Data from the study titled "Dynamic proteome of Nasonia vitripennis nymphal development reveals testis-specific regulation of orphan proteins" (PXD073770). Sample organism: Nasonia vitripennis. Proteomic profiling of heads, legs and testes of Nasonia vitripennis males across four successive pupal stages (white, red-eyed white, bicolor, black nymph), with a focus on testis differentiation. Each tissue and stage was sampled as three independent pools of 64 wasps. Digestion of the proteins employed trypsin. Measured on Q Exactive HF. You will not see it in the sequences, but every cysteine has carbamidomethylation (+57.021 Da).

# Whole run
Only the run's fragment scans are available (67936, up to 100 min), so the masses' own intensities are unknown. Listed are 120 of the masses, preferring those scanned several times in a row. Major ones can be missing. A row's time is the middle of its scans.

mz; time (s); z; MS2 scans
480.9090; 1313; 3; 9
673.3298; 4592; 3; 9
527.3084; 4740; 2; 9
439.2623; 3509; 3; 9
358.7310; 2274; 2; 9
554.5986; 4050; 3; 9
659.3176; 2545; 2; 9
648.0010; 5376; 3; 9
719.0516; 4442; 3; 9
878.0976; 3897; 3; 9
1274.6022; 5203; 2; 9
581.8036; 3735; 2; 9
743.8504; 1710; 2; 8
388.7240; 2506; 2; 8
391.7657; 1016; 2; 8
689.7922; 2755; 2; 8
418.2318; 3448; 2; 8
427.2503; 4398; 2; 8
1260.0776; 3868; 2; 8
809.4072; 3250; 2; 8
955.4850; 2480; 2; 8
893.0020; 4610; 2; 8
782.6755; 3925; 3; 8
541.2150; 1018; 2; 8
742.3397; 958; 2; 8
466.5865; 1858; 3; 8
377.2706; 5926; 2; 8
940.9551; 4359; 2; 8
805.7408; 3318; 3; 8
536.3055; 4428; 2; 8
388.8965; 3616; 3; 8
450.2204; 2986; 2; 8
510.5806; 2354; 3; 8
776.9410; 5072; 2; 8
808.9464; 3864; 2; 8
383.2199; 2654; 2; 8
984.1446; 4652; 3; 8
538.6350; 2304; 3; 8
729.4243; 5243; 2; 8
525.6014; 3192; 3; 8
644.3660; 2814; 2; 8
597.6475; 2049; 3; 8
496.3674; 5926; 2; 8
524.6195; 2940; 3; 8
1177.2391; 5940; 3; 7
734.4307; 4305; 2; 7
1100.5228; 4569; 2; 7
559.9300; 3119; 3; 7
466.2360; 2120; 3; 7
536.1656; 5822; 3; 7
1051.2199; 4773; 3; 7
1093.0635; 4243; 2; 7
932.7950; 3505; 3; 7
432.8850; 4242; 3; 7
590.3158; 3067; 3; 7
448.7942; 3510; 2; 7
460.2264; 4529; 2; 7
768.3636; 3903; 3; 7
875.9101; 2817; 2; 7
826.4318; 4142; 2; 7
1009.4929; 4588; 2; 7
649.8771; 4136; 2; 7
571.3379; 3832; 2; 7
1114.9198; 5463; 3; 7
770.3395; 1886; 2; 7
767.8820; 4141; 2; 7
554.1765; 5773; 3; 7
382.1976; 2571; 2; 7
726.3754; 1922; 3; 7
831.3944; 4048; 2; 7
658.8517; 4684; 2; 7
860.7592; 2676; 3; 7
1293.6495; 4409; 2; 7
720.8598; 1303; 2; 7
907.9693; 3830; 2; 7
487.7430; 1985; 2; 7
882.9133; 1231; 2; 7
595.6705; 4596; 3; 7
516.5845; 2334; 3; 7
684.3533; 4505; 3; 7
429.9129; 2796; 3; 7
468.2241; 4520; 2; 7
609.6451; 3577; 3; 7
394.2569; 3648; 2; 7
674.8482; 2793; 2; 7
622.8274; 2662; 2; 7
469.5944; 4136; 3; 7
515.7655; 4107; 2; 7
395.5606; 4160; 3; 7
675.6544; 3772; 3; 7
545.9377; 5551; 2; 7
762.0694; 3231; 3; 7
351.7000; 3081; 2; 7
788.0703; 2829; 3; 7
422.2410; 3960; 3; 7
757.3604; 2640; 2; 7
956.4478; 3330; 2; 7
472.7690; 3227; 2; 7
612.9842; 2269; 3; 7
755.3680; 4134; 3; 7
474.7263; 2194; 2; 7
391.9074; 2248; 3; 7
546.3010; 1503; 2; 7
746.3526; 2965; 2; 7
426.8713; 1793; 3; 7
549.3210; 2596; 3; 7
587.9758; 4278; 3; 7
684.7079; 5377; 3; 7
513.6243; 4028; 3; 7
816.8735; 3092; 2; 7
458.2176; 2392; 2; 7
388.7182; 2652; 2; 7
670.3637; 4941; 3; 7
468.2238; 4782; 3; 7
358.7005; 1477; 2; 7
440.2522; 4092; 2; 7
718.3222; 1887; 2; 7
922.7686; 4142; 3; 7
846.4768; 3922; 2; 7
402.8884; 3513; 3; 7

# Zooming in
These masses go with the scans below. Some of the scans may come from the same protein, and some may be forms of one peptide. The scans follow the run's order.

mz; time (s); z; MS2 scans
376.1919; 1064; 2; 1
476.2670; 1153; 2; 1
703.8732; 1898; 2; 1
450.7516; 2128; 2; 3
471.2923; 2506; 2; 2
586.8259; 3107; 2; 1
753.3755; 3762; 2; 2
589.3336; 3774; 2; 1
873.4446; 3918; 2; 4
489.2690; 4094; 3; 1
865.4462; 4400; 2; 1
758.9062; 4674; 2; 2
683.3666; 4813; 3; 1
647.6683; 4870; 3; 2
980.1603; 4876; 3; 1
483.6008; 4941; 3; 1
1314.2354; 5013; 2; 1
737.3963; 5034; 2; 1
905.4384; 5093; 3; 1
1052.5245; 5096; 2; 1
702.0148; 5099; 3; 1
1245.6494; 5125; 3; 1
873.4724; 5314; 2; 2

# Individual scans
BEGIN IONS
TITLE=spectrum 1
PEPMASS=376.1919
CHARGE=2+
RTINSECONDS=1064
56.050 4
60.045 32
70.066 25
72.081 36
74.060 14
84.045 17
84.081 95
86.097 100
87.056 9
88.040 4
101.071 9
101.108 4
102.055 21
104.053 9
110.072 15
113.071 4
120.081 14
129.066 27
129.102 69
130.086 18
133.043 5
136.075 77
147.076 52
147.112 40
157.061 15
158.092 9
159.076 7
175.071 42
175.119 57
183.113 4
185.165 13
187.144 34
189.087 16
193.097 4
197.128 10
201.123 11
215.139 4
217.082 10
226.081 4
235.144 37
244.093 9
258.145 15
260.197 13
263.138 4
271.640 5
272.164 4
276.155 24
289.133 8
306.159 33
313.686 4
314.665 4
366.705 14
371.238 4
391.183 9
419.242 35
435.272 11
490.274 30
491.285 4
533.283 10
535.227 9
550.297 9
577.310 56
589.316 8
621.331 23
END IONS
Fragment ions: {"175.119": "y1 +R", "306.159": "y2 +M", "419.242": "y3 +L", "577.310": "y5 +SA", "175.071": "b2 +SS", "158.092": "y1-NH3", "289.133": "y2-NH3", "157.061": "b2-H2O", "244.093": "b3-H2O", "60.045": "a1", "147.076": "a2", "86.097": "imm L/I", "104.053": "imm M"}
Suggested sequence: SSSALMR - almost certain
From: TATA-binding protein interacting (TIP20) domain-containing protein (A0A7M7G789)

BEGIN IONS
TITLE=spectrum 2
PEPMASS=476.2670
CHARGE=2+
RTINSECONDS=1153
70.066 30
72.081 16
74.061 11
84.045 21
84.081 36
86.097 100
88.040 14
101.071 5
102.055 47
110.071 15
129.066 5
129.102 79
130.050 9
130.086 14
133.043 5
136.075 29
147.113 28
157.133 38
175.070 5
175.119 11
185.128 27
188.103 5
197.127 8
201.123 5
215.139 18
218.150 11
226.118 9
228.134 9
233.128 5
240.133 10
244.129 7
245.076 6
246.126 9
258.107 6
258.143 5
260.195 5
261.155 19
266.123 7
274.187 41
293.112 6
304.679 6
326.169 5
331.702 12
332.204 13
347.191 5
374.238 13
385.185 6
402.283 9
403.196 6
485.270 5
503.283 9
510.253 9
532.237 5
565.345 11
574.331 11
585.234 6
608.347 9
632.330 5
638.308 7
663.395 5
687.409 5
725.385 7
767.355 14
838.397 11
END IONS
Fragment ions: {"147.113": "y1 +K", "261.155": "y2 +N", "374.238": "y3 +I", "608.347": "y5 +PH", "304.679": "y5^2", "129.102": "y1-H2O", "130.086": "y1-NH3", "244.129": "y2-NH3", "326.169": "b3-H2O", "102.055": "a1", "215.139": "a2", "70.066": "imm P", "74.061": "imm T", "84.045": "imm E-H2O", "84.081": "imm K-NH3", "86.097": "imm L/I", "110.071": "imm H"}
Suggested sequence: EITPHINK - almost certain
From: TATA-binding protein interacting (TIP20) domain-containing protein (A0A7M7G789)
Likely interfering peptide: LAEQYEAK, 2+, precursor 476.24. Ions: b2 185.128, y2 218.150, y3 347.191, y4 510.253, y5 638.308, y6 767.355, y7 838.397

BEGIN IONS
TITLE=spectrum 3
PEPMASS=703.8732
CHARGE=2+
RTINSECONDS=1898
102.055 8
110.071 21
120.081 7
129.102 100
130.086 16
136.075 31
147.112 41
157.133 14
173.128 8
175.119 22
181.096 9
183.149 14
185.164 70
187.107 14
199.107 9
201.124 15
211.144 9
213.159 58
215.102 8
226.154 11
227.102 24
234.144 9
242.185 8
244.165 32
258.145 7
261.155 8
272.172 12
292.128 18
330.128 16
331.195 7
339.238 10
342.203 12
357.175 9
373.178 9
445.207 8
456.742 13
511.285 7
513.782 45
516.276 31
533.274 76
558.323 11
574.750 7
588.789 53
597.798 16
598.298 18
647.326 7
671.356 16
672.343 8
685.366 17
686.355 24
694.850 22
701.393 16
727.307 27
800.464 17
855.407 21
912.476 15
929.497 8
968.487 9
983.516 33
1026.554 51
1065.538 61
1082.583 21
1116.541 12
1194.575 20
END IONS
Fragment ions: {"147.112": "y1 +K", "727.307": "y6", "855.407": "y7 +K", "968.487": "y8 +L", "1065.538": "y9 +P", "533.274": "y9^2", "1194.575": "y10 +E", "597.798": "y10^2", "647.326": "y11^2 +V", "213.159": "b2 +LV", "342.203": "b3 +E", "129.102": "y1-H2O", "130.086": "y1-NH3", "588.789": "y10-H2O^2", "185.164": "a2", "102.055": "imm E", "598.298": "y10^2 M+1"}
Suggested sequence: LVEPLKSTCTMK - almost certain
From: TATA-binding protein interacting (TIP20) domain-containing protein (A0A7M7G789)
Likely interfering peptide: KPLTSQAADAVPEVGKPQGSK, 3+, precursor 703.38. Ions: b2 226.154, y2 234.144, b3 339.238, y5 516.276, y7 701.393, y8 800.464, b9 912.476, y9 929.497, b10 983.516, y10 1026.554, b11 1082.583

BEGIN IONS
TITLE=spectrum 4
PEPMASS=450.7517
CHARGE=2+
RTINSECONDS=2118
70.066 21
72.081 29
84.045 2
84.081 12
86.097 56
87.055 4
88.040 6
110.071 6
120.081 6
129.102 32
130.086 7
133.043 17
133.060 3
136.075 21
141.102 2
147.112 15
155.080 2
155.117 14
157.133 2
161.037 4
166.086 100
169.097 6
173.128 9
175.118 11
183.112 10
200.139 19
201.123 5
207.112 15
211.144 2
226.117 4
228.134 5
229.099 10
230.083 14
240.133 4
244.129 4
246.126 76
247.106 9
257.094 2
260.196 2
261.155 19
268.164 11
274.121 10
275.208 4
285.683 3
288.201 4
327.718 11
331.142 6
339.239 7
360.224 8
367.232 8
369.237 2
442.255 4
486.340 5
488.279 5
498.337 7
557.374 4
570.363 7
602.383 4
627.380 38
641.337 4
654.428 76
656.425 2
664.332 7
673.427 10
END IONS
Fragment ions: {"147.112": "y1 +K", "261.155": "y2 +N", "360.224": "y3 +V", "570.363": "y5 +PL", "285.683": "y5^2", "627.380": "y6 +G", "274.121": "b2 +CL", "331.142": "b3 +G", "129.102": "y1-H2O", "130.086": "y1-NH3", "244.129": "y2-NH3", "133.043": "a1", "246.126": "a2", "268.164": "int(LGP)", "367.232": "int(GPLV)", "70.066": "imm P", "72.081": "imm V", "84.081": "imm K-NH3", "86.097": "imm L/I", "87.055": "imm N"}
Suggested sequence: CLGPLVNK - almost certain
From: TATA-binding protein interacting (TIP20) domain-containing protein (A0A7M7G789)

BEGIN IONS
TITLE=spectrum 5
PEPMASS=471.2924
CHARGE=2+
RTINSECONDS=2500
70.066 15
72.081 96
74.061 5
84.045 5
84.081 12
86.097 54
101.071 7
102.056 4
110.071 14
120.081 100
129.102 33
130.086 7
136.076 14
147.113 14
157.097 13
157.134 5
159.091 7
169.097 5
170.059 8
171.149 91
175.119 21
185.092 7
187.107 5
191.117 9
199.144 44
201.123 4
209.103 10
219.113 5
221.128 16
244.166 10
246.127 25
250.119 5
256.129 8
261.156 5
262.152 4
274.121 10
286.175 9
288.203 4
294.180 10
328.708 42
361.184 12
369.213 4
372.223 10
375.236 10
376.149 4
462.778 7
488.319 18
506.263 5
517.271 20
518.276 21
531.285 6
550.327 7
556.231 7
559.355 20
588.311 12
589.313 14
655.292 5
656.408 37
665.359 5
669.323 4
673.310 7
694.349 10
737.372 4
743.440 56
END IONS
Fragment ions: {"175.119": "y1 +R", "262.152": "y2 +S", "375.236": "y3 +I", "488.319": "y4 +L", "559.355": "y5 +A", "656.408": "y6 +P", "328.708": "y6^2", "743.440": "y7 +S", "372.223": "y7^2", "199.144": "b2 +VV", "286.175": "b3 +S", "171.149": "a2", "462.778": "p-NH3^2", "157.097": "int(SP-CO)", "169.097": "int(PA)", "185.092": "int(SP)", "187.107": "int(VS)", "201.123": "int(IS)", "256.129": "int(SPA)", "369.213": "int(SPAL)", "70.066": "imm P", "72.081": "imm V", "86.097": "imm L/I"}
Suggested sequence: VVSPALISR - almost certain
From: TATA-binding protein interacting (TIP20) domain-containing protein (A0A7M7G789)

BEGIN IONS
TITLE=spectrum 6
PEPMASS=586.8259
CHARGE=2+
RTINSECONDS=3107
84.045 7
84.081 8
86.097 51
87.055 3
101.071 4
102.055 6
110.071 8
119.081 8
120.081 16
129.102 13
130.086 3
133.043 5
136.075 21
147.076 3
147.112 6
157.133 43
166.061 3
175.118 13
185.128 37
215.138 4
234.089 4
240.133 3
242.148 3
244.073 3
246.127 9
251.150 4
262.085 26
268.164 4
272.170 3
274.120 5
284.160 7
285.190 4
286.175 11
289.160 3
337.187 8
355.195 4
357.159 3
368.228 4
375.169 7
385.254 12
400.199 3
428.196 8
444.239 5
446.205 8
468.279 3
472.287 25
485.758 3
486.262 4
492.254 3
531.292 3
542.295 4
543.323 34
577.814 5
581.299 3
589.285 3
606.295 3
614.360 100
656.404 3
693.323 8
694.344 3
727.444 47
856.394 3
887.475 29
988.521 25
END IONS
Fragment ions: {"175.118": "y1 +R", "385.254": "y3 +PL", "472.287": "y4 +S", "543.323": "y5 +A", "614.360": "y6 +A", "727.444": "y7 +I", "887.475": "y8 +C", "444.239": "y8^2", "988.521": "y9 +T", "185.128": "b2 +AL", "286.175": "b3 +T", "446.205": "b4 +C", "368.228": "y3-NH3", "485.758": "y9-H2O^2", "268.164": "b3-H2O", "428.196": "b4-H2O", "157.133": "a2", "577.814": "p-H2O^2", "215.138": "int(LT)", "234.089": "int(TC-CO)", "244.073": "int(TC-H2O)", "246.127": "int(CI-CO)", "262.085": "int(TC)", "274.120": "int(CI)", "357.159": "int(LTC-H2O)", "375.169": "int(LTC)", "86.097": "imm L/I", "133.043": "imm C(cam)", "486.262": "y9-H2O^2 M+1"}
Suggested sequence: ALTCIAASPLR - almost certain
From: TATA-binding protein interacting (TIP20) domain-containing protein (A0A7M7G789)
Likely interfering peptide: IQDKGVLFYSNGYPR, 3+, precursor 586.31. Ions: b2 242.148, y2 272.170, y4 492.254, b5 542.295, y5 606.295, y7 856.394

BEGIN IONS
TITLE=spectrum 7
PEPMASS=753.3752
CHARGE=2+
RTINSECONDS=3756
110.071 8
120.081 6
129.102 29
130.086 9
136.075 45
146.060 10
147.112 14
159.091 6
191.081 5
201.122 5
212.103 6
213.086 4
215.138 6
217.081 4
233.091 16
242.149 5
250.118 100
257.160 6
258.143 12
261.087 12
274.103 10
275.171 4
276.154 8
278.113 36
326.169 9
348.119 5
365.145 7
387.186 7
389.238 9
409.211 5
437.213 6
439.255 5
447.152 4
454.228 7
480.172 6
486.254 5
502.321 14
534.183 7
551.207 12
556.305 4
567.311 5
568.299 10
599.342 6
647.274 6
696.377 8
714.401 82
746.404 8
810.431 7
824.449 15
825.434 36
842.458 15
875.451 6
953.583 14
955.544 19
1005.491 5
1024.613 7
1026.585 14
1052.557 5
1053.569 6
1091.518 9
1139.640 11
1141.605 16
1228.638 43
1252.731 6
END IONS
Fragment ions: {"147.112": "y1 +K", "276.154": "y2 +E", "389.238": "y3 +L", "502.321": "y4 +L", "714.401": "y6 +PD", "842.458": "y7 +Q", "955.544": "y8 +I", "1026.585": "y9 +A", "1141.605": "y10 +D", "1228.638": "y11 +S", "278.113": "b2 +NY", "365.145": "b3 +S", "480.172": "b4 +D", "551.207": "b5 +A", "129.102": "y1-H2O", "130.086": "y1-NH3", "258.143": "y2-H2O", "599.342": "y5-H2O", "824.449": "y7-H2O", "825.434": "y7-NH3", "261.087": "b2-NH3", "348.119": "b3-NH3", "534.183": "b5-NH3", "250.118": "a2", "213.086": "int(PD)", "242.149": "int(IQ)", "274.103": "int(SDA)", "326.169": "int(PDL)", "387.186": "int(SDAI)", "439.255": "int(PDLL)", "454.228": "int(IQPD)", "568.299": "int(PDLLE)", "136.075": "imm Y"}
Suggested sequence: NYSDAIQPDLLEK - almost certain
From: TATA-binding protein interacting (TIP20) domain-containing protein (A0A7M7G789)

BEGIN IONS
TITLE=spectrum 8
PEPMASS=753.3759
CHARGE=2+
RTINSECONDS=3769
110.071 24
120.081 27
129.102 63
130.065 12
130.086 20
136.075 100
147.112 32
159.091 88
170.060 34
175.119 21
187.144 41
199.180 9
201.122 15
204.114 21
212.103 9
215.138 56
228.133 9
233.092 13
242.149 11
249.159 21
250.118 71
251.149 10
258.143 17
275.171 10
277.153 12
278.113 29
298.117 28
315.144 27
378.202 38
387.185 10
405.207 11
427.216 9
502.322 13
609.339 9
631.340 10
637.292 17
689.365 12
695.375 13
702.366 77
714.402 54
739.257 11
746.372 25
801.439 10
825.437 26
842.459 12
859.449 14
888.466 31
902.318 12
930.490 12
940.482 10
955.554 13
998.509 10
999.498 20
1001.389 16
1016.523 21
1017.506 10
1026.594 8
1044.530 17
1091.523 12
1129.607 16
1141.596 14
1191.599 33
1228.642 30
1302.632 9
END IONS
Same precursor as scan 7 and at about the same time. Shared peaks include that scan's b2, y1, y4, y6, y7 and y11.
Fragment ions: {"147.112": "y1 +K", "502.322": "y4 +LLE", "714.402": "y6 +PD", "842.459": "y7 +Q", "1228.642": "y11", "278.113": "b2 +NY", "129.102": "y1-H2O", "130.086": "y1-NH3", "258.143": "y2-H2O", "825.437": "y7-NH3", "250.118": "a2", "387.185": "int(SDAI)", "136.075": "imm Y"}
Suggested sequence: NYSDAIQPDLLEK - almost certain
From: TATA-binding protein interacting (TIP20) domain-containing protein (A0A7M7G789)
Likely interfering peptide: WQFNAIDEQVQK, 2+, precursor 753.37. Ions: y2 275.171, b2 315.144, y5 631.340, y7 859.449, y8 930.490, y9 1044.530, y10 1191.599

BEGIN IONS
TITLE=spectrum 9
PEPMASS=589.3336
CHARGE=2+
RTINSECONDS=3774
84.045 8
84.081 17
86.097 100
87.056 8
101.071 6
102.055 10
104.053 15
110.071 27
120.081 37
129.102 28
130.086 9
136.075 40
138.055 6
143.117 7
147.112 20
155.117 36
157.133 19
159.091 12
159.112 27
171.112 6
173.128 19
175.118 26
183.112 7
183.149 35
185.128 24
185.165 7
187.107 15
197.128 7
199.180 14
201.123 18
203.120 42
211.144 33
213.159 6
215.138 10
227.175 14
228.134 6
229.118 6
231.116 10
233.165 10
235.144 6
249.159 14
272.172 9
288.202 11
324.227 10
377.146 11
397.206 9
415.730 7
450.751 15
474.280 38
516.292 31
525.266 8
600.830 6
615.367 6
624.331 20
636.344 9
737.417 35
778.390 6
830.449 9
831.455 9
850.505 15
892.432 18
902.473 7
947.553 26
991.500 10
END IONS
Fragment ions: {"147.112": "y1 +K", "397.206": "y3 +YS", "525.266": "y4 +Q", "624.331": "y5 +V", "737.417": "y6 +I", "850.505": "y7 +L", "947.553": "y8 +P", "474.280": "y8^2", "231.116": "b2 +VM", "129.102": "y1-H2O", "130.086": "y1-NH3", "203.120": "a2", "324.227": "int(PLI)", "84.045": "imm Q-NH3", "84.081": "imm K-NH3", "86.097": "imm L/I", "101.071": "imm Q", "104.053": "imm M", "136.075": "imm Y"}
Suggested sequence: VMPLIVQYSK - almost certain
From: TATA-binding protein interacting (TIP20) domain-containing protein (A0A7M7G789)

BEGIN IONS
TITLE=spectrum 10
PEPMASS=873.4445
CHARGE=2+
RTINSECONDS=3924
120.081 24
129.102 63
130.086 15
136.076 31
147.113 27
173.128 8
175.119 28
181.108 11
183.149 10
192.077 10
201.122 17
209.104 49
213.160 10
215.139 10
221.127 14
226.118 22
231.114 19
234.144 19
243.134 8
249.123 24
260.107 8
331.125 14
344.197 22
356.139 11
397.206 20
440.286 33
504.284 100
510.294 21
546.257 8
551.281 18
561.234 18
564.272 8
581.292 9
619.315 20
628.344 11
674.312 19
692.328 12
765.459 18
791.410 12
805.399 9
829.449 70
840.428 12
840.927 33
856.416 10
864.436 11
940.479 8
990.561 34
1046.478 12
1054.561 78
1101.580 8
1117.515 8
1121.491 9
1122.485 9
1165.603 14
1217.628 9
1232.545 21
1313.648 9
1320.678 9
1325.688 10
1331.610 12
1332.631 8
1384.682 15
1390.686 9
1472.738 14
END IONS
Fragment ions: {"147.113": "y1 +K", "504.284": "y4 +PM[+15.9949]L", "619.315": "y5 +D", "829.449": "y7 +PI", "1054.561": "y9 +PQ", "1384.682": "y12 +SDQ", "249.123": "b2 +FT", "564.272": "b5 +ISD", "692.328": "b6 +Q", "129.102": "y1-H2O", "130.086": "y1-NH3", "440.286": "y4-CH4SO", "940.479": "y8-NH3", "990.561": "y9-CH4SO", "1165.603": "y10-NH3", "1320.678": "y12-CH4SO", "231.114": "b2-H2O", "344.197": "b3-H2O", "546.257": "b5-H2O", "674.312": "b6-H2O", "221.127": "a2", "864.436": "p-H2O^2", "173.128": "int(IS-CO)", "201.122": "int(IS)", "215.139": "int(TI)", "226.118": "int(QP)", "331.125": "int(SDQ)", "551.281": "int(PQPID)", "120.081": "imm F"}
Suggested sequence: FTISDQPQPIDPM[+15.9949]LK - almost certain
From: TATA-binding protein interacting (TIP20) domain-containing protein (A0A7M7G789)

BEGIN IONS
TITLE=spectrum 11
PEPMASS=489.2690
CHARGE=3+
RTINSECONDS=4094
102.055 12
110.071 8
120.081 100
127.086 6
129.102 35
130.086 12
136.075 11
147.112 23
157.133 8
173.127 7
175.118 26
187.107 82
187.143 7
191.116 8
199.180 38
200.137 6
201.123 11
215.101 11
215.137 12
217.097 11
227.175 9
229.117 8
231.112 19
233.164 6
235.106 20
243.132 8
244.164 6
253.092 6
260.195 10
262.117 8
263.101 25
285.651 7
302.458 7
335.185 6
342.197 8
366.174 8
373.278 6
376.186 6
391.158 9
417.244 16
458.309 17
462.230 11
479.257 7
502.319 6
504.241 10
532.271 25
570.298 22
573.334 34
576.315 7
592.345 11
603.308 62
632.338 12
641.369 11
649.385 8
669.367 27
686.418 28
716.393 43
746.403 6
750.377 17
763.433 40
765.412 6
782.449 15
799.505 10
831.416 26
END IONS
Fragment ions: {"147.112": "y1 +K", "462.230": "y4 +SNN", "632.338": "y6 +GL", "227.175": "b2 +LL", "342.197": "b3 +D", "479.257": "b4 +H", "592.345": "b5 +L", "129.102": "y1-H2O", "130.086": "y1-NH3", "199.180": "a2", "102.055": "imm E", "110.071": "imm H"}
Suggested sequence: LLDHLLEGLSNNK - highly likely
From: TATA-binding protein interacting (TIP20) domain-containing protein (A0A7M7G789)
Likely interfering peptide: FDIADLER, 2+, precursor 489.75. Ions: y1 175.118, b2 263.101, b3 376.186, y3 417.244, y4 532.271, y5 603.308, y6 716.393, y7 831.416

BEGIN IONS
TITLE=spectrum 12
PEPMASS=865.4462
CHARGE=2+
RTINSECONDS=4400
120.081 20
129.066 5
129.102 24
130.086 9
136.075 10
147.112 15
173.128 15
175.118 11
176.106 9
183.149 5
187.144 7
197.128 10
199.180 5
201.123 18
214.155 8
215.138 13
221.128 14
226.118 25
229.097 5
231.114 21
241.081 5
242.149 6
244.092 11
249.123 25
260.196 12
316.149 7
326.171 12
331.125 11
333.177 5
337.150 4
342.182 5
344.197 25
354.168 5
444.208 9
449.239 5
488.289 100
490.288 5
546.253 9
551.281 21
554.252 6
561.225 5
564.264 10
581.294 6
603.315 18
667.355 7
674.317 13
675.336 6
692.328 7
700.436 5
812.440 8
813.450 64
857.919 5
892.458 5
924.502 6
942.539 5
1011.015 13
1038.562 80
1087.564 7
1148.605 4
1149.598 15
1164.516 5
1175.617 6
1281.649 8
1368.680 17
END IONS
Compared with scan 10, the neutral mass is about 16.00 Da lighter. Recurring here: that scan's b2, b5, b6 and y1. Shifted by that mass: scan 10's y4 to 488.289, y5 to 603.315, y7 to 813.450, y9 to 1038.562, y12 to 1368.680.
Fragment ions: {"147.112": "y1 +K", "260.196": "y2 +L", "488.289": "y4 +PM", "603.315": "y5 +D", "813.450": "y7 +PI", "1038.562": "y9 +PQ", "1281.649": "y11 +DQ", "1368.680": "y12 +S", "249.123": "b2 +FT", "449.239": "b4 +IS", "564.264": "b5 +D", "692.328": "b6 +Q", "129.102": "y1-H2O", "130.086": "y1-NH3", "1148.605": "y10-H2O", "1149.598": "y10-NH3", "231.114": "b2-H2O", "344.197": "b3-H2O", "546.253": "b5-H2O", "674.317": "b6-H2O", "221.128": "a2", "173.128": "int(IS-CO)", "187.144": "int(TI-CO)", "197.128": "int(TI-H2O)", "201.123": "int(IS)", "215.138": "int(TI)", "226.118": "int(QP)", "244.092": "int(DQ)", "316.149": "int(ISD)", "326.171": "int(PID)", "331.125": "int(SDQ)", "342.182": "int(PML)", "444.208": "int(ISDQ)", "551.281": "int(PQPID)", "120.081": "imm F"}
Suggested sequence: FTISDQPQPIDPMLK - almost certain
From: TATA-binding protein interacting (TIP20) domain-containing protein (A0A7M7G789)

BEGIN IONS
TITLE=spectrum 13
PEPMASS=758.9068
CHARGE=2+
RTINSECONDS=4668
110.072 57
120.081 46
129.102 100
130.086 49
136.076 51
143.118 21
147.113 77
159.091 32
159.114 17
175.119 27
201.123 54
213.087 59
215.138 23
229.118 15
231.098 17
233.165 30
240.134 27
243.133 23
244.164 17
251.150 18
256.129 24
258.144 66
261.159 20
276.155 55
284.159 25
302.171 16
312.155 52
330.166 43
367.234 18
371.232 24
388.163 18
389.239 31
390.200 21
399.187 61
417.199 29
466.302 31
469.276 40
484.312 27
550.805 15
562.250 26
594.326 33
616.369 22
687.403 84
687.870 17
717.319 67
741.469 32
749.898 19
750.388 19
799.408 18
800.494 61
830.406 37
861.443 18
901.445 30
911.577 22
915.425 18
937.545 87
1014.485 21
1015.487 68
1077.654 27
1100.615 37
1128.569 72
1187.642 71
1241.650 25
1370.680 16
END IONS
Fragment ions: {"147.113": "y1 +K", "276.155": "y2 +E", "389.239": "y3 +L", "616.369": "y5 +NL", "687.403": "y6 +A", "800.494": "y7 +I", "937.545": "y8 +H", "469.276": "y8^2", "1100.615": "y9 +Y", "550.805": "y9^2", "1187.642": "y10 +S", "594.326": "y10^2", "231.098": "b2 +[+42.0106]-TS", "330.166": "b3 +V", "417.199": "b4 +S", "717.319": "b6 +YH", "830.406": "b7 +I", "901.445": "b8 +A", "1015.487": "b9 +N", "1128.569": "b10 +L", "1241.650": "b11 +L", "1370.680": "b12 +E", "129.102": "y1-H2O", "130.086": "y1-NH3", "258.144": "y2-H2O", "371.232": "y3-H2O", "484.312": "y4-H2O", "213.087": "b2-H2O", "312.155": "b3-H2O", "399.187": "b4-H2O", "562.250": "b5-H2O", "302.171": "a3", "749.898": "p-H2O^2", "750.388": "p-NH3^2", "215.138": "int(LE-CO)", "243.133": "int(LE)", "251.150": "int(HI)", "388.163": "int(SYH)", "110.072": "imm H", "136.076": "imm Y"}
Suggested sequence: [+42.0106]-TSVSYHIANLLEK - almost certain
From: TATA-binding protein interacting (TIP20) domain-containing protein (A0A7M7G789)

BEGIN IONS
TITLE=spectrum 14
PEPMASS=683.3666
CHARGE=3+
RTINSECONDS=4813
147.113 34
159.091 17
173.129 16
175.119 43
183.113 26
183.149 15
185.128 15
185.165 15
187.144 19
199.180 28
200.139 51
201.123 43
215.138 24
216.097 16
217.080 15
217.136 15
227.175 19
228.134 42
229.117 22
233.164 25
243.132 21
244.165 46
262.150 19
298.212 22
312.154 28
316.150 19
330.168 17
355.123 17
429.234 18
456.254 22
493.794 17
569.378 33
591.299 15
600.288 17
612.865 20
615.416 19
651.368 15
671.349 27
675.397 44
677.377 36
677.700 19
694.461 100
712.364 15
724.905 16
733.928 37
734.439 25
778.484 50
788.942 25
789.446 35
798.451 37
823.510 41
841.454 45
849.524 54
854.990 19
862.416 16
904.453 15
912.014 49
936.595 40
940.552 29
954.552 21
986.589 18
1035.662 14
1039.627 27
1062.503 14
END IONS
Fragment ions: {"175.119": "y1 +R", "615.416": "y5", "778.484": "y6 +Y", "849.524": "y7 +A", "986.589": "y8 +H", "493.794": "y8^2", "724.905": "y12^2", "788.942": "y13^2 +K", "600.288": "b5", "1062.503": "b9", "355.123": "b3-H2O", "677.700": "p-NH3^3", "789.446": "y13^2 M+1"}
Suggested sequence: EENVKSDIFHAYITLLR - highly likely
From: TATA-binding protein interacting (TIP20) domain-containing protein (A0A7M7G789)

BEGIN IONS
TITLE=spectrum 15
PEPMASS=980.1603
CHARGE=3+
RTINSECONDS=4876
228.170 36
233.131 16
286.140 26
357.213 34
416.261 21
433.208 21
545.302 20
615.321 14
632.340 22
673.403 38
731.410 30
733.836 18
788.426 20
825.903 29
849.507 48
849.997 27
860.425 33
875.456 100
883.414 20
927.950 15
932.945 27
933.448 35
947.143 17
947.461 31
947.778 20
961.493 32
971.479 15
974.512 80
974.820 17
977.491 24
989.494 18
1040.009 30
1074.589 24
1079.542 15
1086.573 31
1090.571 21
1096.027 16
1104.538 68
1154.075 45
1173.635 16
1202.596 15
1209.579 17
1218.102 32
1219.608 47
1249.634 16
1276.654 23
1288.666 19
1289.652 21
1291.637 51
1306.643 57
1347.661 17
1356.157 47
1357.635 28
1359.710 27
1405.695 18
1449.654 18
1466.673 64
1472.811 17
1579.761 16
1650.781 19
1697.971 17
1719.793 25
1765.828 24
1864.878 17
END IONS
Fragment ions: {"416.261": "y3 +QLR", "545.302": "y4 +E", "673.403": "y5 +K", "788.426": "y6 +D", "875.456": "y7 +S", "974.512": "y8 +V", "1219.608": "y10 +NM", "1306.643": "y11 +S", "1466.673": "y12 +C", "733.836": "y12^2", "1579.761": "y13 +L", "1650.781": "y14 +A", "825.903": "y14^2", "1765.828": "y15 +D", "883.414": "y15^2", "1864.878": "y16 +V", "932.945": "y16^2", "989.494": "y17^2 +I", "1040.009": "y18^2 +T", "1104.538": "y19^2 +E", "1154.075": "y20^2 +V", "1218.102": "y21^2 +Q", "1291.637": "y22^2 +F", "1356.157": "y23^2 +E", "947.143": "y24^3 +K", "228.170": "b2 +VK", "357.213": "b3 +E", "632.340": "b5 +FQ", "731.410": "b6 +V", "961.493": "b8 +ET", "1074.589": "b9 +I", "1173.635": "b10 +V", "1288.666": "b11 +D", "1359.710": "b12 +A", "1472.811": "b13 +L", "860.425": "b15^2 +CS", "1202.596": "y10-NH3", "1449.654": "y12-NH3", "1096.027": "y19-NH3^2", "1209.579": "y21-NH3^2", "1347.661": "y23-NH3^2", "615.321": "b5-NH3", "286.140": "int(VDA)", "933.448": "y16^2 M+1"}
Suggested sequence: VKEFQVETIVDALCSNMVSDKEQLR - almost certain
From: TATA-binding protein interacting (TIP20) domain-containing protein (A0A7M7G789)

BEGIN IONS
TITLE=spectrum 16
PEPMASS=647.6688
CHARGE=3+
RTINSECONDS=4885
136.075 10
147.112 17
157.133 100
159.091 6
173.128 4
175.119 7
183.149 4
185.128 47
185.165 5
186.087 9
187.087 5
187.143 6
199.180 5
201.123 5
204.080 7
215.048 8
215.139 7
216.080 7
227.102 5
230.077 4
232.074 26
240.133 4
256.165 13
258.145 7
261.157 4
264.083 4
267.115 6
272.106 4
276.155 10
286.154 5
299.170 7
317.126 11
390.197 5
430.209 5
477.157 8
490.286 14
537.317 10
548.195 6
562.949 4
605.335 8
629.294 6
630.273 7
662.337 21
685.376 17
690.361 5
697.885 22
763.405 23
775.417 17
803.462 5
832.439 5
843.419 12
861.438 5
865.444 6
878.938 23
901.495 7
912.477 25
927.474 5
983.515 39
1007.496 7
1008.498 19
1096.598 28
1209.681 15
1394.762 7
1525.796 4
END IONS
Fragment ions: {"147.112": "y1 +K", "276.155": "y2 +E", "490.286": "y4 +TL", "662.337": "y6 +GD", "775.417": "y7 +L", "912.477": "y8 +H", "983.515": "y9 +A", "1096.598": "y10 +I", "1209.681": "y11 +I", "1394.762": "y13 +GQ", "697.885": "y13^2", "1525.796": "y14 +M", "763.405": "y14^2", "843.419": "y15^2 +C", "878.938": "y16^2 +A", "185.128": "b2 +AI", "256.165": "b3 +A", "258.145": "y2-H2O", "157.133": "a2", "186.087": "int(GQ)", "187.143": "int(TL-CO)", "204.080": "int(AC-CO)", "215.139": "int(TL)", "232.074": "int(AC)", "299.170": "int(GQI)", "317.126": "int(MGQ)", "430.209": "int(MGQI)", "477.157": "int(CMGQ)"}
Suggested sequence: AIACMGQIIAHLGDTLEK - almost certain
From: TATA-binding protein interacting (TIP20) domain-containing protein (A0A7M7G789)

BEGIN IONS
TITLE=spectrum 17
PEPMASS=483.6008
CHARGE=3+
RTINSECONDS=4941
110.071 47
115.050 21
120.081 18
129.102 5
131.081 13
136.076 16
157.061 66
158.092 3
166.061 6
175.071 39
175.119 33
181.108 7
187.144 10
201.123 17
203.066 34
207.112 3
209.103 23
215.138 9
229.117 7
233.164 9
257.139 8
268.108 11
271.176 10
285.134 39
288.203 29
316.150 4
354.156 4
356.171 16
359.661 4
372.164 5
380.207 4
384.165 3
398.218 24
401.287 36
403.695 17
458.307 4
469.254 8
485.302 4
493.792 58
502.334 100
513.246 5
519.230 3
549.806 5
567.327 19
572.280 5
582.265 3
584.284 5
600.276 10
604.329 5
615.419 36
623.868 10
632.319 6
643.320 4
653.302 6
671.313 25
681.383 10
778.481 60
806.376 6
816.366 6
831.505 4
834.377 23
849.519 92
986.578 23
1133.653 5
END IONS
Relative to scan 14, this peptide measures about 599.30 Da lighter. Shared peaks include that scan's y1, y5, y6, y7, y8 and y8^2.
Fragment ions: {"175.119": "y1 +R", "288.203": "y2 +L", "401.287": "y3 +L", "502.334": "y4 +T", "615.419": "y5 +I", "778.481": "y6 +Y", "849.519": "y7 +A", "986.578": "y8 +H", "493.792": "y8^2", "1133.653": "y9 +F", "567.327": "y9^2", "623.868": "y10^2 +I", "681.383": "y11^2 +D", "203.066": "b2 +SD", "316.150": "b3 +I", "600.276": "b5 +FH", "671.313": "b6 +A", "834.377": "b7 +Y", "158.092": "y1-NH3", "271.176": "y2-NH3", "485.302": "y4-NH3", "831.505": "y7-H2O", "582.265": "b5-H2O", "653.302": "b6-H2O", "816.366": "b7-H2O", "175.071": "a2", "572.280": "a5", "643.320": "a6", "806.376": "a7", "181.108": "int(HA-CO)", "187.144": "int(IT-CO)", "201.123": "int(DI-CO)", "209.103": "int(HA)", "215.138": "int(IT)", "229.117": "int(DI)", "257.139": "int(FH-CO)", "285.134": "int(FH)", "356.171": "int(FHA)", "372.164": "int(HAY)", "398.218": "int(IFH)", "469.254": "int(IFHA)", "513.246": "int(DIFH)", "110.071": "imm H", "120.081": "imm F", "136.076": "imm Y"}
Suggested sequence: SDIFHAYITLLR - almost certain
From: TATA-binding protein interacting (TIP20) domain-containing protein (A0A7M7G789)

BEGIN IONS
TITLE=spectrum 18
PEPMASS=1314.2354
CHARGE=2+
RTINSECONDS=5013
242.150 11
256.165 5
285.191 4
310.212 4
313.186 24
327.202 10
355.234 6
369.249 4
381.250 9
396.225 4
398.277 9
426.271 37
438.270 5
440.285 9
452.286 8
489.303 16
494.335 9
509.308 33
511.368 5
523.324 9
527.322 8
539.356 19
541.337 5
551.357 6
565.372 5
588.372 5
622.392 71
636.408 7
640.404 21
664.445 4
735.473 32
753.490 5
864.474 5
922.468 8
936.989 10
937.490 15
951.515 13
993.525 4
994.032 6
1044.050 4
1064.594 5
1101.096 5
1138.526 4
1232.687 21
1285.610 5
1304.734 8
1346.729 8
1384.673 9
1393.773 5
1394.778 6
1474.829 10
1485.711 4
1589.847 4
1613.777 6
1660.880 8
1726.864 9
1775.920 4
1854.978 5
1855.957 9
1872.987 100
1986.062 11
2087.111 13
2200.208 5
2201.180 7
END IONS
Fragment ions: {"489.303": "y4", "588.372": "y5 +V", "864.474": "y7 +EF", "951.515": "y8 +S", "1064.594": "y9 +L", "1232.687": "y11 +PA", "1346.729": "y12 +N", "1474.829": "y13 +K", "1589.847": "y14 +D", "1660.880": "y15 +A", "1775.920": "y16 +D", "1872.987": "y17 +P", "936.989": "y17^2", "1986.062": "y18 +I", "993.525": "y18^2", "2087.111": "y19 +T", "1044.050": "y19^2", "2200.208": "y20 +L", "242.150": "b3 +AVA", "313.186": "b4 +A", "426.271": "b5 +L", "539.356": "b6 +L", "640.404": "b7 +T", "753.490": "b8 +I", "1393.773": "b14", "1854.978": "y17-H2O", "1855.957": "y17-NH3", "622.392": "b7-H2O", "735.473": "b8-H2O", "937.490": "b19-NH3^2", "285.191": "a4", "398.277": "a5", "1304.734": "p-NH3^2", "256.165": "int(AAL)", "355.234": "int(VAAL)", "369.249": "int(AALL)", "396.225": "int(NPAL)", "994.032": "y18^2 M+1", "1394.778": "b14 M+1"}
Suggested sequence: AVAALLTIPDADKNPALSEFVTQIK via the M+2 peak - almost certain
From: TATA-binding protein interacting (TIP20) domain-containing protein (A0A7M7G789)

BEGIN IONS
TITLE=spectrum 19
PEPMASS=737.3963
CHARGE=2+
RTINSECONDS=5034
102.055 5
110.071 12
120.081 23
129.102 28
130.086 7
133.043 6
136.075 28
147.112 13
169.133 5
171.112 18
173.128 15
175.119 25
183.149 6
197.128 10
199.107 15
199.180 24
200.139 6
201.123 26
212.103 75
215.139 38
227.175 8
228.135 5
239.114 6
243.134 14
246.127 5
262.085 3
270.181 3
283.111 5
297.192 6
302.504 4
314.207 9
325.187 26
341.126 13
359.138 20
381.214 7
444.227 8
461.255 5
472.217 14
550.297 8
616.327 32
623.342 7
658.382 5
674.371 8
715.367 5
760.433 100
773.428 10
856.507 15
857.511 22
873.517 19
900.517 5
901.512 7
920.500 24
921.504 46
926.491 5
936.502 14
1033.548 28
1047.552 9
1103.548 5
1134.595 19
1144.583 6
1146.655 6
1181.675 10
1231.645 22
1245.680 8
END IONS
Fragment ions: {"175.119": "y1 +R", "550.297": "y4 +FLD", "760.433": "y6 +PI", "873.517": "y7 +L", "1033.548": "y8 +C", "1134.595": "y9 +T", "1231.645": "y10 +P", "616.327": "y10^2", "243.134": "b2 +EL", "102.055": "a1", "215.139": "a2", "341.126": "int(PTC-H2O)", "359.138": "int(PTC)", "472.217": "int(LPTC)", "120.081": "imm F", "133.043": "imm C(cam)"}
Suggested sequence: ELPTCLPIFLDR - highly likely
From: TATA-binding protein interacting (TIP20) domain-containing protein (A0A7M7G789)
Likely interfering peptide: TVLIM[+15.9949]ELINNVAK, 2+, precursor 737.42. Ions: y1 147.112, b2 201.123, b3 314.207, y6 658.382, y8 900.517, y9 1047.552

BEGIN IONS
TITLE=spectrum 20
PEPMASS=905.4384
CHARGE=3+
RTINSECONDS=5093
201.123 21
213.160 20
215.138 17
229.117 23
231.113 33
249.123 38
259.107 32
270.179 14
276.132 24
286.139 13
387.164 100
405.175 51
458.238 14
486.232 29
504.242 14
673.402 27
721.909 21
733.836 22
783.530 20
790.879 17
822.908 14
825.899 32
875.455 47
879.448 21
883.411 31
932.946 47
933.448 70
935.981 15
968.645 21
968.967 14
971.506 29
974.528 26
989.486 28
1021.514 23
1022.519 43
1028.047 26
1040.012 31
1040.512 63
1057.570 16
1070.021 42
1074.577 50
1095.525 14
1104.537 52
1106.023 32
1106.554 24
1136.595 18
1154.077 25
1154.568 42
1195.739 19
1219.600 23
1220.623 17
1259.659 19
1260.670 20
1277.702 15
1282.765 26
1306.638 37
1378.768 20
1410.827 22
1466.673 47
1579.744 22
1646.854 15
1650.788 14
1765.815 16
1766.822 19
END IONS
Fragment ions: {"673.402": "y5", "875.455": "y7 +SD", "974.528": "y8 +V", "1219.600": "y10 +NM", "1306.638": "y11 +S", "1466.673": "y12 +C", "733.836": "y12^2", "1579.744": "y13 +L", "1650.788": "y14 +A", "825.899": "y14^2", "1765.815": "y15 +D", "883.411": "y15^2", "932.946": "y16^2 +V", "989.486": "y17^2 +I", "1040.012": "y18^2 +T", "1104.537": "y19^2 +E", "1154.077": "y20^2 +V", "405.175": "b3 +EFQ", "504.242": "b4 +V", "1095.525": "y19-H2O^2", "259.107": "b2-H2O", "387.164": "b3-H2O", "486.232": "b4-H2O", "249.123": "a2", "201.123": "int(VE-CO)", "213.160": "int(IV)", "215.138": "int(TI)", "229.117": "int(VE)", "276.132": "int(FQ)", "286.139": "int(VDA)", "933.448": "y16^2 M+1", "1040.512": "y18^2 M+1", "1154.568": "y20^2 M+1", "1766.822": "y15 M+1"}
Suggested sequence: EFQVETIVDALCSNMVSDKEQLR via the M+3 peak - almost certain
From: TATA-binding protein interacting (TIP20) domain-containing protein (A0A7M7G789)

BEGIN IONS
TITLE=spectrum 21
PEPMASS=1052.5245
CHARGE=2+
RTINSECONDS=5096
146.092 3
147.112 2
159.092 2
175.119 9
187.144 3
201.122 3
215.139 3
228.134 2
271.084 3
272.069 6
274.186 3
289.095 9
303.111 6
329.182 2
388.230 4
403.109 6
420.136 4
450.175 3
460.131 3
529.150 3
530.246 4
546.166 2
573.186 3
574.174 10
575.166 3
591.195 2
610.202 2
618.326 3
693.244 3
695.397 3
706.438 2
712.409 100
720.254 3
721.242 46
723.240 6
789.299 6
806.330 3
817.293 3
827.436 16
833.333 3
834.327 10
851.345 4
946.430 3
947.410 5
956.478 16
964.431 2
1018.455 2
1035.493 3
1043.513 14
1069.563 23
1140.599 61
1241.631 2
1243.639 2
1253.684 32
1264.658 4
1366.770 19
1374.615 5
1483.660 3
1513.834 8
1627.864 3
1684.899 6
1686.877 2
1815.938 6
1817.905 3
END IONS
Fragment ions: {"175.119": "y1 +R", "274.186": "y2 +V", "388.230": "y3 +N", "712.409": "y6 +PNL", "827.436": "y7 +D", "956.478": "y8 +E", "1069.563": "y9 +L", "1140.599": "y10 +A", "1253.684": "y11 +I", "1366.770": "y12 +L", "1513.834": "y13 +F", "1627.864": "y14 +N", "1684.899": "y15 +G", "1815.938": "y16 +M", "289.095": "b2 +QC", "420.136": "b3 +M", "591.195": "b5 +GN", "851.345": "b7 +FL", "964.431": "b8 +I", "271.084": "b2-H2O", "272.069": "b2-NH3", "403.109": "b3-NH3", "460.131": "b4-NH3", "573.186": "b5-H2O", "574.174": "b5-NH3", "720.254": "b6-H2O", "721.242": "b6-NH3", "834.327": "b7-NH3", "946.430": "b8-H2O", "947.410": "b8-NH3", "1018.455": "b9-NH3", "1374.615": "b12-H2O", "1043.513": "p-H2O^2", "228.134": "int(NL)", "303.111": "int(MGN)"}
Suggested sequence: QCMGNFLIALEDPNLNVR - almost certain
From: TATA-binding protein interacting (TIP20) domain-containing protein (A0A7M7G789)

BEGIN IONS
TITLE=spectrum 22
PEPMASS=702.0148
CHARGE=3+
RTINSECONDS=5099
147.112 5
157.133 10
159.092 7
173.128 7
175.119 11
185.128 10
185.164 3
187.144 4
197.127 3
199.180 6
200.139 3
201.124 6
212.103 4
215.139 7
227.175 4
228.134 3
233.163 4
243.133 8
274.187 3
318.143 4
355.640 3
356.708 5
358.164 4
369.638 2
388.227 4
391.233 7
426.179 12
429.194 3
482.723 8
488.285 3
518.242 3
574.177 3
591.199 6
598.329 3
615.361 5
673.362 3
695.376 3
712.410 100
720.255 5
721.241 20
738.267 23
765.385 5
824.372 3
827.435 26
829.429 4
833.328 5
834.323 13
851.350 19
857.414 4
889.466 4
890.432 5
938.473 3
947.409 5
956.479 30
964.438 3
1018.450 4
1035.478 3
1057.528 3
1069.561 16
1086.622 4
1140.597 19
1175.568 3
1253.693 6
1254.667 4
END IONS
Same neutral mass as scan 21, at another charge and at about the same time. Shared peaks include that scan's y2, y3, y6, y7, y8, y9, y10 and y11.
Fragment ions: {"175.119": "y1 +R", "274.187": "y2 +V", "388.227": "y3 +N", "615.361": "y5 +NL", "712.410": "y6 +P", "356.708": "y6^2", "827.435": "y7 +D", "956.479": "y8 +E", "1069.561": "y9 +L", "1140.597": "y10 +A", "1253.693": "y11 +I", "591.199": "b5", "738.267": "b6 +F", "851.350": "b7 +L", "964.438": "b8 +I", "1035.478": "b9 +A", "598.329": "y5-NH3", "695.376": "y6-NH3", "938.473": "y8-H2O", "574.177": "b5-NH3", "720.255": "b6-H2O", "721.241": "b6-NH3", "834.323": "b7-NH3", "947.409": "b8-NH3", "1018.450": "b9-NH3", "157.133": "int(IA-CO)", "185.128": "int(IA)", "199.180": "int(LI-CO)", "200.139": "int(NL-CO)", "212.103": "int(PN)", "215.139": "int(LE-CO)", "227.175": "int(LI)", "228.134": "int(NL)", "243.133": "int(LE)", "429.194": "int(ALED)", "488.285": "int(NFLI)"}
Suggested sequence: QCMGNFLIALEDPNLNVR - almost certain
From: TATA-binding protein interacting (TIP20) domain-containing protein (A0A7M7G789)

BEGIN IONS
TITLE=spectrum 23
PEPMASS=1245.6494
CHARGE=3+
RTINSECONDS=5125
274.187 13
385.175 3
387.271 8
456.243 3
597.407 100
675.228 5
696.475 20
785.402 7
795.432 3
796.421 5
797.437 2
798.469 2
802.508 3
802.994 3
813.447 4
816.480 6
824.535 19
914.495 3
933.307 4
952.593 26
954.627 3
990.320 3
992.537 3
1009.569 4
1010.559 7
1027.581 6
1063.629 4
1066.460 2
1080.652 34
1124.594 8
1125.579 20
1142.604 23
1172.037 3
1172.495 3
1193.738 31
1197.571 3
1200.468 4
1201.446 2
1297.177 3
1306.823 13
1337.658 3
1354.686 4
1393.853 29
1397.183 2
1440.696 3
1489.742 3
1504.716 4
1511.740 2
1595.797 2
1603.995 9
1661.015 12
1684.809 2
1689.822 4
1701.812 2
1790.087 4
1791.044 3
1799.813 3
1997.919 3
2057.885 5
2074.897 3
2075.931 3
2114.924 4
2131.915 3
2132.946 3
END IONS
Fragment ions: {"274.187": "y2 +VR", "387.271": "y3 +I", "597.407": "y5 +PL", "696.475": "y6 +V", "824.535": "y7 +Q", "952.593": "y8 +Q", "1080.652": "y9 +Q", "1193.738": "y10 +L", "1306.823": "y11 +L", "1393.853": "y12 +S", "1603.995": "y14 +PI", "802.508": "y14^2", "1661.015": "y15 +G", "1297.177": "y23^2", "813.447": "b8", "914.495": "b9 +T", "1027.581": "b10 +L", "1142.604": "b11 +D", "1354.686": "b13 +PD", "1701.812": "b16 +SME", "2074.897": "b19 +DEE", "2131.915": "b20 +G", "1066.460": "b20^2", "1063.629": "y9-NH3", "795.432": "b8-H2O", "796.421": "b8-NH3", "1009.569": "b10-H2O", "1010.559": "b10-NH3", "1124.594": "b11-H2O", "1125.579": "b11-NH3", "1337.658": "b13-NH3", "1799.813": "b17-NH3", "2057.885": "b19-NH3", "2114.924": "b20-NH3", "456.243": "int(PTTGV)", "675.228": "int(PDSMED)"}
Suggested sequence: QTKPTTGVTLDPDSMEDEEGPISLLQQQVPLIVR - almost certain
From: TATA-binding protein interacting (TIP20) domain-containing protein (A0A7M7G789)

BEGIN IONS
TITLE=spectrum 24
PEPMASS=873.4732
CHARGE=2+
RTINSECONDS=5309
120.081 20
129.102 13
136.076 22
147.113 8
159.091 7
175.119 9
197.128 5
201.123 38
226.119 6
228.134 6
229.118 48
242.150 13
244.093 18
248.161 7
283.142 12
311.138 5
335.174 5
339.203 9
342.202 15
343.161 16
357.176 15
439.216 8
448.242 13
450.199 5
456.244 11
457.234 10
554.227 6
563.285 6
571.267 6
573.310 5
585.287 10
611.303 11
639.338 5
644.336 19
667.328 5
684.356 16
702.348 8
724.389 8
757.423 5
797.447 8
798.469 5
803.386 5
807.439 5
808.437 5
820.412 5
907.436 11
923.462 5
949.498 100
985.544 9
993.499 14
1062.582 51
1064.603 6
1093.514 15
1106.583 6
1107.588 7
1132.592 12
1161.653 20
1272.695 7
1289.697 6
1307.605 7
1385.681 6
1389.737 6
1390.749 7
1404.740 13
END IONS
Fragment ions: {"147.113": "y1 +K", "248.161": "y2 +T", "448.242": "y4 +AE", "611.303": "y5 +Y", "724.389": "y6 +L", "949.498": "y8 +PQ", "1062.582": "y9 +L", "1161.653": "y10 +V", "1289.697": "y11 +Q", "1404.740": "y12 +D", "229.118": "b2 +DL", "342.202": "b3 +L", "457.234": "b4 +D", "585.287": "b5 +Q", "684.356": "b6 +V", "797.447": "b7 +L", "129.102": "y1-H2O", "1272.695": "y11-NH3", "807.439": "y14-NH3^2", "439.216": "b4-H2O", "667.328": "b6-NH3", "201.123": "a2", "226.119": "int(PQ)", "228.134": "int(QV)", "242.150": "int(QL)", "244.093": "int(DQ)", "339.203": "int(LPQ)", "343.161": "int(DQV)", "357.176": "int(LDQ)", "456.244": "int(LDQV)", "702.348": "int(PQLYAE)", "136.076": "imm Y"}
Suggested sequence: DLLDQVLPQLYAETK - almost certain
From: TATA-binding protein interacting (TIP20) domain-containing protein (A0A7M7G789)

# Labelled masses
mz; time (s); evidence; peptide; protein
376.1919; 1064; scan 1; SSSALMR; TATA-binding protein interacting (TIP20) domain-containing protein (A0A7M7G789)
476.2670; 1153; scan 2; EITPHINK; TATA-binding protein interacting (TIP20) domain-containing protein (A0A7M7G789)
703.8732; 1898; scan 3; LVEPLKSTCTMK; TATA-binding protein interacting (TIP20) domain-containing protein (A0A7M7G789)
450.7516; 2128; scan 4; CLGPLVNK; TATA-binding protein interacting (TIP20) domain-containing protein (A0A7M7G789)
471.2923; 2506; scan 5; VVSPALISR; TATA-binding protein interacting (TIP20) domain-containing protein (A0A7M7G789)
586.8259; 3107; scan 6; ALTCIAASPLR; TATA-binding protein interacting (TIP20) domain-containing protein (A0A7M7G789)
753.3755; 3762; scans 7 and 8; NYSDAIQPDLLEK; TATA-binding protein interacting (TIP20) domain-containing protein (A0A7M7G789)
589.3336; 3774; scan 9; VMPLIVQYSK; TATA-binding protein interacting (TIP20) domain-containing protein (A0A7M7G789)
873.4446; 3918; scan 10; FTISDQPQPIDPM[+15.9949]LK; TATA-binding protein interacting (TIP20) domain-containing protein (A0A7M7G789)
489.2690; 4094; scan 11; LLDHLLEGLSNNK; TATA-binding protein interacting (TIP20) domain-containing protein (A0A7M7G789)
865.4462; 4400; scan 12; FTISDQPQPIDPMLK; TATA-binding protein interacting (TIP20) domain-containing protein (A0A7M7G789)
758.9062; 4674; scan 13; [+42.0106]-TSVSYHIANLLEK; TATA-binding protein interacting (TIP20) domain-containing protein (A0A7M7G789)
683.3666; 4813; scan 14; EENVKSDIFHAYITLLR; TATA-binding protein interacting (TIP20) domain-containing protein (A0A7M7G789)
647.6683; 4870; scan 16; AIACMGQIIAHLGDTLEK; TATA-binding protein interacting (TIP20) domain-containing protein (A0A7M7G789)
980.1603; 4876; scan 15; VKEFQVETIVDALCSNMVSDKEQLR; TATA-binding protein interacting (TIP20) domain-containing protein (A0A7M7G789)
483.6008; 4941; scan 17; SDIFHAYITLLR; TATA-binding protein interacting (TIP20) domain-containing protein (A0A7M7G789)
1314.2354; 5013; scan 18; AVAALLTIPDADKNPALSEFVTQIK via the M+2 peak; TATA-binding protein interacting (TIP20) domain-containing protein (A0A7M7G789)
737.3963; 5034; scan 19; ELPTCLPIFLDR; TATA-binding protein interacting (TIP20) domain-containing protein (A0A7M7G789)
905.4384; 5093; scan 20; EFQVETIVDALCSNMVSDKEQLR via the M+3 peak; TATA-binding protein interacting (TIP20) domain-containing protein (A0A7M7G789)
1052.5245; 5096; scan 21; QCMGNFLIALEDPNLNVR; TATA-binding protein interacting (TIP20) domain-containing protein (A0A7M7G789)
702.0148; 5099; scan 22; QCMGNFLIALEDPNLNVR; TATA-binding protein interacting (TIP20) domain-containing protein (A0A7M7G789)
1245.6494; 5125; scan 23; QTKPTTGVTLDPDSMEDEEGPISLLQQQVPLIVR; TATA-binding protein interacting (TIP20) domain-containing protein (A0A7M7G789)
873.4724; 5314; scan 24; DLLDQVLPQLYAETK; TATA-binding protein interacting (TIP20) domain-containing protein (A0A7M7G789)

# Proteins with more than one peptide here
- Scans 1, 2, 3, 4, 5, 6, 7, 8, 9, 10, 11, 12, 13, 14, 15, 16, 17, 18, 19, 20, 21, 22, 23 and 24: 21 peptides of TATA-binding protein interacting (TIP20) domain-containing protein (A0A7M7G789). These scans cover residues 2-14, 71-103, 212-224, 254-263, 287-294, 375-383, 388-438, 590-619, 632-642, 681-693, 979-985, 994-1026, 1046-1060, 1148-1159 and 1182-1206 of its 1236 residues.